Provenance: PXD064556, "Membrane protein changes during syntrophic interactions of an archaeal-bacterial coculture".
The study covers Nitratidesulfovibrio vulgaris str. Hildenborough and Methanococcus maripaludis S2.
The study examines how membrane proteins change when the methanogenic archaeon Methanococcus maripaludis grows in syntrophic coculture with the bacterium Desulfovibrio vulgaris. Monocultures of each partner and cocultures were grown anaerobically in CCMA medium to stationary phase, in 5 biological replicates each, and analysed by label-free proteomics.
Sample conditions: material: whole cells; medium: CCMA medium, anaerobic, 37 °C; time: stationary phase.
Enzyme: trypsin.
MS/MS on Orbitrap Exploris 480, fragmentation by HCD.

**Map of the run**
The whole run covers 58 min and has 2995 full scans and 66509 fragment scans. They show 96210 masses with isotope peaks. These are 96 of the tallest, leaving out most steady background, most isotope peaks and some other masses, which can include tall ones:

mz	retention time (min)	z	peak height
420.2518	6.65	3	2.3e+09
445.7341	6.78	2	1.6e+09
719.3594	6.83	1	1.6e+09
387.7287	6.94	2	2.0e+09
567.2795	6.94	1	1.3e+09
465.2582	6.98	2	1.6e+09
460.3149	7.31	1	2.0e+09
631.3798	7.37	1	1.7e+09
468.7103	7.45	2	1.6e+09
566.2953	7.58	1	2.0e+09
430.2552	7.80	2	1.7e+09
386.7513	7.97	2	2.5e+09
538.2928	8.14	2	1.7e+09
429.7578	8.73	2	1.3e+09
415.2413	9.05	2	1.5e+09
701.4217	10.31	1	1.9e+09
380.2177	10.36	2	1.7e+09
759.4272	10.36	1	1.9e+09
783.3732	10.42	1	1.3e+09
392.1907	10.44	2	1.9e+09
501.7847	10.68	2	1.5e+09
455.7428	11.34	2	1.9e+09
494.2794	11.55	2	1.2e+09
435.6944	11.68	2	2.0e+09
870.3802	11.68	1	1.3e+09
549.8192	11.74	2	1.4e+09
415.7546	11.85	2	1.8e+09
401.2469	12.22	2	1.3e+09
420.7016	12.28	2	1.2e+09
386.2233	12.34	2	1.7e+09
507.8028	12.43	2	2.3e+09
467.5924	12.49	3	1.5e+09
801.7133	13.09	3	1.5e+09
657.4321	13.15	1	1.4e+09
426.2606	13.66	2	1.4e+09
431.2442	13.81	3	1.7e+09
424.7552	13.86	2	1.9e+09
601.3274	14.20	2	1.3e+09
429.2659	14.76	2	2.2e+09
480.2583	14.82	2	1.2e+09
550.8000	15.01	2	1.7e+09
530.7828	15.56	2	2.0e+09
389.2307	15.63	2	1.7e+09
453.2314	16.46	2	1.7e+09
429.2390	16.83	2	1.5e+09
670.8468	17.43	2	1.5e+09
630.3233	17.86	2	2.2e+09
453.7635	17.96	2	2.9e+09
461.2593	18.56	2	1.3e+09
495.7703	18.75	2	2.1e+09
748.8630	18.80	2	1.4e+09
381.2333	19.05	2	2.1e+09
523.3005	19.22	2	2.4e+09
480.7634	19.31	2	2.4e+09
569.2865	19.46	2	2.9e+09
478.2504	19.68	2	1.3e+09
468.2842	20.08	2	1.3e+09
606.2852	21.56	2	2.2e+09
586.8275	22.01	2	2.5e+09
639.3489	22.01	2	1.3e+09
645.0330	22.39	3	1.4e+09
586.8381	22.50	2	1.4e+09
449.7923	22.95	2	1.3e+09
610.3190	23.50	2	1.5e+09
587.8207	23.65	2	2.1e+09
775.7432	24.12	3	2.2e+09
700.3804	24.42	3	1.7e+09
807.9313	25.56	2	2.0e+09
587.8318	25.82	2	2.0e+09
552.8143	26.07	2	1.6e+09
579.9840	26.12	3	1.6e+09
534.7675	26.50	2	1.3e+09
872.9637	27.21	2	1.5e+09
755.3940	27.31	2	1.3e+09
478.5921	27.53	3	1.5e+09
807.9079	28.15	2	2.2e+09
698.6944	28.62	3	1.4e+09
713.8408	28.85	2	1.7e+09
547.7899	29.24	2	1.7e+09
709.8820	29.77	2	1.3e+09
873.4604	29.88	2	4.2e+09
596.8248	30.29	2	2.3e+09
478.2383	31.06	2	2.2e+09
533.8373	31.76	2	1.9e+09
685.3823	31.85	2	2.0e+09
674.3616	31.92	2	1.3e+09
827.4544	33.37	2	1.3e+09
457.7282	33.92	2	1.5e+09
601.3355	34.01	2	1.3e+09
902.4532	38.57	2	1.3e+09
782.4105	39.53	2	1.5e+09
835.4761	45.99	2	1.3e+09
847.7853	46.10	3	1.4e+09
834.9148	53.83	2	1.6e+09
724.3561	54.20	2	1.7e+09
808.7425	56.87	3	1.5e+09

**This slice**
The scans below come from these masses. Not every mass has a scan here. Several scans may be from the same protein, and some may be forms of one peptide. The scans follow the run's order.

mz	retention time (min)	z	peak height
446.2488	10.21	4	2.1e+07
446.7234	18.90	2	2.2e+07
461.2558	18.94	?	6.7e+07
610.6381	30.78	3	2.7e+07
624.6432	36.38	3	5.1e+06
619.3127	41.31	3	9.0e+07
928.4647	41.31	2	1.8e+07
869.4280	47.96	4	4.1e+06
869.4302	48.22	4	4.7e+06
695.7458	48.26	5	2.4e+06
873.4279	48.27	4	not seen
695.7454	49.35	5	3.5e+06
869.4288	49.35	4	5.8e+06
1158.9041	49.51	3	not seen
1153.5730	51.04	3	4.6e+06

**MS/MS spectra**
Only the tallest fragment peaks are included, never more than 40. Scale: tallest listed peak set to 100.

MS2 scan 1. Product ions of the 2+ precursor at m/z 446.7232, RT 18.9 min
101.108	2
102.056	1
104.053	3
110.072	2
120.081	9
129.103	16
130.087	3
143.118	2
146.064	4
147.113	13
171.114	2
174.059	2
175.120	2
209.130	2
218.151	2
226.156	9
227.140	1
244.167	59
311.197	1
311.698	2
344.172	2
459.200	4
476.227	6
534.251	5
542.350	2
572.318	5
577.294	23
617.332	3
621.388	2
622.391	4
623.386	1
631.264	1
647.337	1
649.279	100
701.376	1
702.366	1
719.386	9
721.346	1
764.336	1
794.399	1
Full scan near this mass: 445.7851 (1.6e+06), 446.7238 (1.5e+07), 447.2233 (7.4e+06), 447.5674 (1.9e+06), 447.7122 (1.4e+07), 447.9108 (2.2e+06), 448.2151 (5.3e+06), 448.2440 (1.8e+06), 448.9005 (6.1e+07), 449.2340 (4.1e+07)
Annotated peaks:
mz,ion
147.11,y1
244.17,y2
572.32,y5
719.39,y6
174.06,b1
534.25,b4
649.28,b5
129.10,y1-H2O
130.09,y1-NH3
226.16,y2-H2O
227.14,y2-NH3
701.38,y6-H2O
702.37,y6-NH3
631.26,b5-H2O
146.06,a1
476.23,int FGRD
101.11,immonium K
104.05,immonium M
120.08,immonium F
Peptide: [+42.0106]-MFGRDPK
Posterior probability: 0.99
From: Heat shock protein Hsp20 (hsp20, Q6LZE5, Methanococcus maripaludis)

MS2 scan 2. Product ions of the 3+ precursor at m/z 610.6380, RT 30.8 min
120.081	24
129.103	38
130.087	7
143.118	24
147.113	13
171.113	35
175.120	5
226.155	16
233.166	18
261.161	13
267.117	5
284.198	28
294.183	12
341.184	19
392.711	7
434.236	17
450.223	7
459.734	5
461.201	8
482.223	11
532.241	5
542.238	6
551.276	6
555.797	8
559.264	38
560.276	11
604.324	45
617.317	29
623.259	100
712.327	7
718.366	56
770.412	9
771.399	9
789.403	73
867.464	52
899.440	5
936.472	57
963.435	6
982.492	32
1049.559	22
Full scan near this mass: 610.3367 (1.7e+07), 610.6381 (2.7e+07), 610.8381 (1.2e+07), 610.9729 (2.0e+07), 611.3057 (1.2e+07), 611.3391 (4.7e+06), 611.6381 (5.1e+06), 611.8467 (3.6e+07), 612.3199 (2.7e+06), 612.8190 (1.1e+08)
Annotated peaks:
mz,ion
147.11,y1
294.18,y2
770.41,y6
867.46,y7
434.24,y7²⁺
982.49,y8
555.80,y9²⁺
604.32,y10²⁺
623.26,b5
963.44,b8
482.22,b8²⁺
712.33,b12²⁺
129.10,y1-H2O
130.09,y1-NH3
559.26,b5-CH4SO
899.44,b8-CH4SO
267.12,a2
341.18,int DPK
120.08,immonium F
Peptide: M[+15.9949]FGRDPKDPFSEIFK
Posterior probability: 0.99
From: Heat shock protein Hsp20 (hsp20, Q6LZE5, Methanococcus maripaludis)
Probable second peptide in the scan: AVLFATGAQWR (2+, m/z 610.33): b2 171.11, y1 175.12, b3 284.20, y5 617.32, y6 718.37, y7 789.40, y8 936.47, y9 1049.56

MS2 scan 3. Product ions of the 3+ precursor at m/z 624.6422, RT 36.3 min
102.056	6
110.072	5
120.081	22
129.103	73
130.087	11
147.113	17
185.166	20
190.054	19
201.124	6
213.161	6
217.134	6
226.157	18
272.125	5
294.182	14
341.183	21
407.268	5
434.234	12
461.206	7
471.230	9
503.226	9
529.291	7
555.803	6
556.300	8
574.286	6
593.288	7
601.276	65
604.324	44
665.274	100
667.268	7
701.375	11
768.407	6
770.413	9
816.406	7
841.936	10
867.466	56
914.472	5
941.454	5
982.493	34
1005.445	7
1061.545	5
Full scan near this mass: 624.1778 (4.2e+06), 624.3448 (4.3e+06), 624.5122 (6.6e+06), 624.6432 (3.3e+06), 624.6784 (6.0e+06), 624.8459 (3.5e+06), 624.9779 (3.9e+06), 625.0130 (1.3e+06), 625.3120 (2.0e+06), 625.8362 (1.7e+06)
Compared with scan 2, the neutral mass is about 42.01 Da heavier. Shared peaks include that scan's y1, y2, y6, y7, y7²⁺, y8, y9²⁺ and y10²⁺. Moved by the same mass, divided by the ion's charge: that scan's b5 to 665.27, b8 to 1005.45, b8²⁺ to 503.23.
Annotated peaks:
mz,ion
147.11,y1
294.18,y2
407.27,y3
770.41,y6
867.47,y7
434.23,y7²⁺
982.49,y8
555.80,y9²⁺
604.32,y10²⁺
841.94,y14²⁺
190.05,b1
665.27,b5
1005.45,b8
503.23,b8²⁺
129.10,y1-H2O
130.09,y1-NH3
601.28,b5-CH4SO
941.45,b8-CH4SO
226.16,int PK
341.18,int DPK
461.21,int PFSE
574.29,int PFSEI
102.06,immonium E
120.08,immonium F
556.30,y9²⁺ iso1
Peptide: [+42.0106]-M[+15.9949]FGRDPKDPFSEIFK
Posterior probability: 0.99
From: Heat shock protein Hsp20 (hsp20, Q6LZE5, Methanococcus maripaludis)

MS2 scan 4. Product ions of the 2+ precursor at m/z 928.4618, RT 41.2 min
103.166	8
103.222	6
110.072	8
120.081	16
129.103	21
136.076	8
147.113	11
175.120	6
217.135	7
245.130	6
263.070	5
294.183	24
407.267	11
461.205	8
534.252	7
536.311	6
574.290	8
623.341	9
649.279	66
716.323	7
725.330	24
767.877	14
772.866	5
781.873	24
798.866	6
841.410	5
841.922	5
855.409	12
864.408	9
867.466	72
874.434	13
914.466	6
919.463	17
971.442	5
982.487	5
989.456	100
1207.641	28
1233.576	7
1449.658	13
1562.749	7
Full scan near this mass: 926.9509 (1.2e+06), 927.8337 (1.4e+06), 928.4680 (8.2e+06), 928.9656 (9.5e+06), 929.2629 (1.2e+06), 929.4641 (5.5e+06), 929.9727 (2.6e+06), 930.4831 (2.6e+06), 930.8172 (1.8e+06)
Relative to scan 3, this peptide measures about 16.00 Da lighter. The peaks in common include scan 3's y1, y2, y3, y7 and y8. Moved by the same mass: scan 3's b5 to 649.28, b8 to 989.46.
Annotated peaks:
mz,ion
147.11,y1
294.18,y2
407.27,y3
536.31,y4
623.34,y5
867.47,y7
982.49,y8
1207.64,y10
534.25,b4
649.28,b5
874.43,b7
989.46,b8
1233.58,b10
1449.66,b12
725.33,b12²⁺
1562.75,b13
781.87,b13²⁺
855.41,b14²⁺
129.10,y1-H2O
971.44,b8-H2O
716.32,b12-H2O²⁺
772.87,b13-H2O²⁺
919.46,precursor-H2O²⁺
217.14,int PF-CO
245.13,int PF
461.21,int PFSE
574.29,int PFSEI
120.08,immonium F
Peptide: [+42.0106]-MFGRDPKDPFSEIFK
Posterior probability: 0.99
From: Heat shock protein Hsp20 (hsp20, Q6LZE5, Methanococcus maripaludis)

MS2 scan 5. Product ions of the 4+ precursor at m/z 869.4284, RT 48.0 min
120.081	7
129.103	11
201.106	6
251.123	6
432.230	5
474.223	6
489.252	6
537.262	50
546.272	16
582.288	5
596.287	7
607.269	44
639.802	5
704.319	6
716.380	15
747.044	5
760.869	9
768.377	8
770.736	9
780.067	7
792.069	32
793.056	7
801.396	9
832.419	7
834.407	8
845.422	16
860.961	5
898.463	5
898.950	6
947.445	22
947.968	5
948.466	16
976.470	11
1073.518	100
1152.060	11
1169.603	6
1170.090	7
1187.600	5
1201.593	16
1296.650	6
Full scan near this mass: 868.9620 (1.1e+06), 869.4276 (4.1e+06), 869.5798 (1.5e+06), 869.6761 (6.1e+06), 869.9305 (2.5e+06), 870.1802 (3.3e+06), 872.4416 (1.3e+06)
Annotated peaks:
mz,ion
432.23,y4
489.25,y5
546.27,y6
716.38,y8
845.42,y9
976.47,y10
1073.52,y11
537.26,y11²⁺
607.27,b5
704.32,b6
832.42,b7
947.45,b8
474.22,b8²⁺
596.29,b10²⁺
639.80,b11²⁺
760.87,b13²⁺
834.41,b14²⁺
1152.06,b20²⁺
768.38,b20³⁺
1201.59,b21²⁺
801.40,b21³⁺
129.10,y1-H2O
251.12,a2
120.08,immonium F
Peptide: MFGRDPKDPFSEIFKVFGM[+15.9949]GVPMEGLGGPMGK
Posterior probability: 0.99
From: Heat shock protein Hsp20 (hsp20, Q6LZE5, Methanococcus maripaludis)

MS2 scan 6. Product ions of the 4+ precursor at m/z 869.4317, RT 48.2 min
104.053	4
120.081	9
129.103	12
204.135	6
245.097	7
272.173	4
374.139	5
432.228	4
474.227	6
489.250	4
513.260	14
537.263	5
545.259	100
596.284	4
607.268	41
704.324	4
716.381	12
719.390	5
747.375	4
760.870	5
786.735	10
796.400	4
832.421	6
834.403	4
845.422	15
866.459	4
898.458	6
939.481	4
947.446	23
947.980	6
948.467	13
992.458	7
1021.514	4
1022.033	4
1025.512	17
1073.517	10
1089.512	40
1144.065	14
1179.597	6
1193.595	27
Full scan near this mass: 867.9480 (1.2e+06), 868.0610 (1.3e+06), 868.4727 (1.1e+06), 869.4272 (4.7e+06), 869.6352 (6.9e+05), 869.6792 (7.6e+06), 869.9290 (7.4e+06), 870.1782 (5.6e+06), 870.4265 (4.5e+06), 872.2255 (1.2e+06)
The same precursor as scan 5 and at about the same time. A modification may sit on another residue here, which would move the fragments between the two sites. Recurring here: scan 5's b8²⁺, b10²⁺, b13²⁺, b14²⁺, y4, y5, y8 and y9.
Annotated peaks:
mz,ion
204.14,y2
432.23,y4
489.25,y5
716.38,y8
845.42,y9
992.46,y10
1089.51,y11
545.26,y11²⁺
607.27,b5
704.32,b6
832.42,b7
947.45,b8
474.23,b8²⁺
596.28,b10²⁺
760.87,b13²⁺
834.40,b14²⁺
898.46,b15²⁺
947.98,b16²⁺
1021.51,b17²⁺
1144.07,b20²⁺
1193.60,b21²⁺
129.10,y1-H2O
1025.51,y11-CH4SO
513.26,y11-CH4SO²⁺
939.48,b16-NH3²⁺
245.10,int PM[+15.9949]
374.14,int PM[+15.9949]E
104.05,immonium M
120.08,immonium F
Peptide: MFGRDPKDPFSEIFKVFGMGVPM[+15.9949]EGLGGPMGK
Posterior probability: 0.99
From: Heat shock protein Hsp20 (hsp20, Q6LZE5, Methanococcus maripaludis)

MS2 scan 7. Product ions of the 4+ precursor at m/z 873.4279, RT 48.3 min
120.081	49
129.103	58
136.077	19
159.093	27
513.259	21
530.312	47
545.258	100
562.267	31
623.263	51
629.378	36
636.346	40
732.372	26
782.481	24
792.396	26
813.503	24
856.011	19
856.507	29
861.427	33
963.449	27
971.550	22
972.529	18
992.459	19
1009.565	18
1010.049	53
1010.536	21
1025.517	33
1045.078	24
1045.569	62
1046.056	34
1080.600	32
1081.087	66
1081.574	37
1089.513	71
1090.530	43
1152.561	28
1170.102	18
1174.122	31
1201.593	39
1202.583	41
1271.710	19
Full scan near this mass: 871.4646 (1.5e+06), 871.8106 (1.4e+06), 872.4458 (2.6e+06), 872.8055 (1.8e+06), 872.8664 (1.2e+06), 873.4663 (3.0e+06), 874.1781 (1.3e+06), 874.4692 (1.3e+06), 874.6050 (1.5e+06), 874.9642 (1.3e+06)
Relative to scan 6, the neutral mass is about 15.98 Da heavier. The peaks in common include that scan's y10, y11 and y11²⁺. Shifted by that mass, divided by the ion's charge: scan 6's b5 to 623.26, b8 to 963.45, b21²⁺ to 1201.59, y8 to 732.37.
Annotated peaks:
mz,ion
562.27,y6
732.37,y8
861.43,y9
992.46,y10
1089.51,y11
545.26,y11²⁺
623.26,b5
963.45,b8
1201.59,b21²⁺
129.10,y1-H2O
513.26,y11-CH4SO²⁺
1025.52,y20-H2O²⁺
1090.53,y21-NH3²⁺
120.08,immonium F
Peptide: M[+15.9949]FGRDPKDPFSEIFKVFGMGVPMEGLGGPM[+15.9949]GK
Posterior probability: 0.60
Not ruled out: something unlisted 0.40
From: Heat shock protein Hsp20 (hsp20, Q6LZE5, Methanococcus maripaludis), if the peptide is right

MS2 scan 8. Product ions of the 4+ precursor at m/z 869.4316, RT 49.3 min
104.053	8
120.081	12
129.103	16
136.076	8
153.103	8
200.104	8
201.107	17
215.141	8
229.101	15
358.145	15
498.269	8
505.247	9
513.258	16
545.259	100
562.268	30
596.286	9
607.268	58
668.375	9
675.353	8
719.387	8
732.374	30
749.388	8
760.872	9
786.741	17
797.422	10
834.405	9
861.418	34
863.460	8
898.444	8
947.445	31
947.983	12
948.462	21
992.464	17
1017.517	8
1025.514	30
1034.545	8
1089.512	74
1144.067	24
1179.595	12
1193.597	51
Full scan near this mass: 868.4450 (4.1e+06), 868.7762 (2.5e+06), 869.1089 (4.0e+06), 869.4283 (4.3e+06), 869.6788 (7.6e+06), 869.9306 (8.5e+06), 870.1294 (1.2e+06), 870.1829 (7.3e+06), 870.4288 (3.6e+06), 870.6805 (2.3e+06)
Same precursor as scan 6. A modification may sit on another residue here, which would move the fragments between the two sites. Recurring here: scan 6's b14²⁺, b15²⁺, b16²⁺, b20²⁺, b21²⁺, y10, y11 and y11²⁺.
Annotated peaks:
mz,ion
505.25,y5
562.27,y6
675.35,y7
732.37,y8
861.42,y9
992.46,y10
1089.51,y11
545.26,y11²⁺
607.27,b5
947.45,b8
596.29,b10²⁺
760.87,b13²⁺
834.41,b14²⁺
898.44,b15²⁺
947.98,b16²⁺
1144.07,b20²⁺
1193.60,b21²⁺
129.10,y1-H2O
498.27,y6-CH4SO
668.38,y8-CH4SO
797.42,y9-CH4SO
1025.51,y11-CH4SO
513.26,y11-CH4SO²⁺
201.11,int PM-CO
229.10,int PM
358.15,int PME
104.05,immonium M
120.08,immonium F
Peptide: MFGRDPKDPFSEIFKVFGMGVPMEGLGGPM[+15.9949]GK
Posterior probability: 0.99
From: Heat shock protein Hsp20 (hsp20, Q6LZE5, Methanococcus maripaludis)

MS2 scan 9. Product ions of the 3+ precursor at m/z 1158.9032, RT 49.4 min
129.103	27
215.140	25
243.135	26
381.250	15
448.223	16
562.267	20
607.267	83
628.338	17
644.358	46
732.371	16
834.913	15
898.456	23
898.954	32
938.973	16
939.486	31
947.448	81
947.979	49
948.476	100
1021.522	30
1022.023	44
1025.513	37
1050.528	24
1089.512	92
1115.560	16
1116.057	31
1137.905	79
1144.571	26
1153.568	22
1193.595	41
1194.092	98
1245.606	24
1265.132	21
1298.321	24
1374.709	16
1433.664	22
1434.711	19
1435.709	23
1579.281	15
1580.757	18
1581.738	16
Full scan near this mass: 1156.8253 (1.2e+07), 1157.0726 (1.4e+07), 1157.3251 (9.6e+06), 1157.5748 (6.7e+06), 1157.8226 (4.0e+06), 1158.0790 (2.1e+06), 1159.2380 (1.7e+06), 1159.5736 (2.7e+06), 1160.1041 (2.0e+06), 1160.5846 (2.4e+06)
Same neutral mass as scan 8, at another charge and at about the same time. Shared peaks include that scan's b5, b8, b15²⁺, b16²⁺, b21²⁺, y6, y8 and y11.
Annotated peaks:
mz,ion
448.22,y4
562.27,y6
732.37,y8
1089.51,y11
1245.61,y13
1433.66,y15
1580.76,y16
1434.71,y27²⁺
607.27,b5
947.45,b8
898.46,b15²⁺
947.98,b16²⁺
1021.52,b17²⁺
1115.56,b19²⁺
1193.60,b21²⁺
129.10,y1-H2O
1025.51,y20-H2O²⁺
938.97,b16-H2O²⁺
215.14,int EI-CO
243.14,int EI
898.95,b15²⁺ iso1
948.48,b16²⁺ iso1
1022.02,b17²⁺ iso1
1116.06,b19²⁺ iso1
1194.09,b21²⁺ iso1
Peptide: MFGRDPKDPFSEIFKVFGMGVPMEGLGGPM[+15.9949]GK
Posterior probability: 0.90
From: Heat shock protein Hsp20 (hsp20, Q6LZE5, Methanococcus maripaludis)

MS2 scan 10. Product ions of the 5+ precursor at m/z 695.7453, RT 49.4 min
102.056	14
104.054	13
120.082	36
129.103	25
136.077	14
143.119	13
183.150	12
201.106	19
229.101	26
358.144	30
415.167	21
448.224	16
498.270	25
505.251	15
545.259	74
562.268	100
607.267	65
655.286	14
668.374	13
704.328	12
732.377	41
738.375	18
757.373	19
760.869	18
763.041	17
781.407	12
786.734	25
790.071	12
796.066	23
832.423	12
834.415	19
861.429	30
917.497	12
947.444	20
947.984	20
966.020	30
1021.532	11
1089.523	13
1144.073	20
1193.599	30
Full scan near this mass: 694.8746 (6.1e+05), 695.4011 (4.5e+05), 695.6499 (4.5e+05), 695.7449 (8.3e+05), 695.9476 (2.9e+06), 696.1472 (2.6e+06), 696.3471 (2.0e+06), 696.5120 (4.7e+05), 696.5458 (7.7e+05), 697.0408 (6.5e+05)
The same neutral mass as scan 9, in a different charge state and at about the same time. The peaks in common include that scan's b8, b16²⁺, b17²⁺, b21²⁺, y4, y6, y8 and y11.
Annotated peaks:
mz,ion
448.22,y4
505.25,y5
562.27,y6
732.38,y8
861.43,y9
1089.52,y11
545.26,y11²⁺
607.27,b5
704.33,b6
832.42,b7
947.44,b8
760.87,b13²⁺
834.42,b14²⁺
947.98,b16²⁺
1021.53,b17²⁺
1144.07,b20²⁺
763.04,b20³⁺
1193.60,b21²⁺
796.07,b21³⁺
129.10,y1-H2O
498.27,y6-CH4SO
668.37,y8-CH4SO
201.11,int PM-CO
229.10,int PM
358.14,int PME
415.17,int PMEG
102.06,immonium E
104.05,immonium M
120.08,immonium F
Peptide: MFGRDPKDPFSEIFKVFGMGVPMEGLGGPM[+15.9949]GK
Posterior probability: 0.90
From: Heat shock protein Hsp20 (hsp20, Q6LZE5, Methanococcus maripaludis)

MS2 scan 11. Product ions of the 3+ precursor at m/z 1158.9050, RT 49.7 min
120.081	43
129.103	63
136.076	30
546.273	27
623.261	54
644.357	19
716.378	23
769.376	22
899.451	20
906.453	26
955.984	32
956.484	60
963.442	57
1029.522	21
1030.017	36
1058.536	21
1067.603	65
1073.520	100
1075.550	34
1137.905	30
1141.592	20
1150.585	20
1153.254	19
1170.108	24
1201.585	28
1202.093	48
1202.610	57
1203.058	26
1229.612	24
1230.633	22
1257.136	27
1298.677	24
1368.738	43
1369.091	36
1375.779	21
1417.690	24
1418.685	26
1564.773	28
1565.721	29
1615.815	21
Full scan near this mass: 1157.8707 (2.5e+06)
The same neutral mass as scan 5, at another charge, but 2 min later. A modification may sit on another residue here, which would move the fragments between the two sites. Recurring here: scan 5's b21²⁺, y6, y8 and y11.
Annotated peaks:
mz,ion
546.27,y6
716.38,y8
1073.52,y11
1229.61,y13
1417.69,y15
623.26,b5
963.44,b8
906.45,b15²⁺
955.98,b16²⁺
1029.52,b17²⁺
1201.59,b21²⁺
129.10,y1-H2O
120.08,immonium F
956.48,b16²⁺ iso1
1030.02,b17²⁺ iso1
1202.09,b21²⁺ iso1
1418.69,y15 iso1
Peptide: M[+15.9949]FGRDPKDPFSEIFKVFGMGVPMEGLGGPMGK
Posterior probability: 0.90
From: Heat shock protein Hsp20 (hsp20, Q6LZE5, Methanococcus maripaludis)

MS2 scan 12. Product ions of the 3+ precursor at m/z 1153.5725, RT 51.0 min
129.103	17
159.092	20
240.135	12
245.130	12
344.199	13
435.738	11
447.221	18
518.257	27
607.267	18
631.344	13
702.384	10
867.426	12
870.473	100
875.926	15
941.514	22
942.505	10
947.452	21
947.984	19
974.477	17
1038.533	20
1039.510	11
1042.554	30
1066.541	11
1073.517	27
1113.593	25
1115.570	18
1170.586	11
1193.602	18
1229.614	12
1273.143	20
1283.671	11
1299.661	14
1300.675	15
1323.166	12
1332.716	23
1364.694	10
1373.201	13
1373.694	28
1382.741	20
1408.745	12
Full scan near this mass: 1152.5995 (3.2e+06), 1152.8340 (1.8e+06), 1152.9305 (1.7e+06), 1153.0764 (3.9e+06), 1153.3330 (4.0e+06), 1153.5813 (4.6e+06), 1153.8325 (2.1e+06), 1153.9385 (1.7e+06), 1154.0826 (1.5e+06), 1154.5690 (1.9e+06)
Against scan 5, the neutral mass is about 15.99 Da lighter. The peaks in common include that scan's b5, b8 and y11. Moved by the same mass, divided by the ion's charge: that scan's b21²⁺ to 1193.60.
Annotated peaks:
mz,ion
245.13,y5²⁺
1073.52,y11
1229.61,y13
607.27,b5
947.45,b8
947.98,b16²⁺
1115.57,b19²⁺
1193.60,b21²⁺
129.10,y1-H2O
Peptide: MFGRDPKDPFSEIFKVFGMGVPMEGLGGPMGK
Posterior probability: 0.60
Not ruled out: something unlisted 0.40
From: Heat shock protein Hsp20 (hsp20, Q6LZE5, Methanococcus maripaludis), if the peptide is right
Probable second peptide in the scan: APILDGAQM[+15.9949]GSLLVPFVAAEEPFDEIKEVVEK (3+, m/z 1153.27): b12 1170.59, b13 1283.67, y11 1332.72, b14 1382.74

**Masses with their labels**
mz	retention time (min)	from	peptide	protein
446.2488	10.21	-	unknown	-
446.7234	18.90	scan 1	[+42.0106]-MFGRDPK	hsp20
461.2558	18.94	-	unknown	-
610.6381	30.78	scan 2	M[+15.9949]FGRDPKDPFSEIFK	hsp20
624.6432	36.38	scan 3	[+42.0106]-M[+15.9949]FGRDPKDPFSEIFK	hsp20
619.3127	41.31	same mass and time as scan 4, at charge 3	[+42.0106]-MFGRDPKDPFSEIFK	hsp20
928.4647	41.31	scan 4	[+42.0106]-MFGRDPKDPFSEIFK	hsp20
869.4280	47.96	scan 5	MFGRDPKDPFSEIFKVFGM[+15.9949]GVPMEGLGGPMGK	hsp20
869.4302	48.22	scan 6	MFGRDPKDPFSEIFKVFGMGVPM[+15.9949]EGLGGPMGK	hsp20
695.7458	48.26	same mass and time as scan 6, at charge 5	MFGRDPKDPFSEIFKVFGMGVPM[+15.9949]EGLGGPMGK	hsp20
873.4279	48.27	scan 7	M[+15.9949]FGRDPKDPFSEIFKVFGMGVPMEGLGGPM[+15.9949]GK (uncertain)	hsp20, if the peptide is right
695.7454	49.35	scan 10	MFGRDPKDPFSEIFKVFGMGVPMEGLGGPM[+15.9949]GK	hsp20
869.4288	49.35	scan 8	MFGRDPKDPFSEIFKVFGMGVPMEGLGGPM[+15.9949]GK	hsp20
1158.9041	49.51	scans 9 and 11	M[+15.9949]FGRDPKDPFSEIFKVFGMGVPMEGLGGPMGK	hsp20
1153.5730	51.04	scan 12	MFGRDPKDPFSEIFKVFGMGVPMEGLGGPMGK (uncertain)	hsp20, if the peptide is right

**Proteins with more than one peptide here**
- Scans 1, 2, 3, 4, 5, 6, 8, 9, 10 and 11: 3 peptides of Heat shock protein Hsp20 (hsp20, Q6LZE5, Methanococcus maripaludis). These scans cover residues 1-32 of its 154 residues. Scans 7 and 12 may belong here too.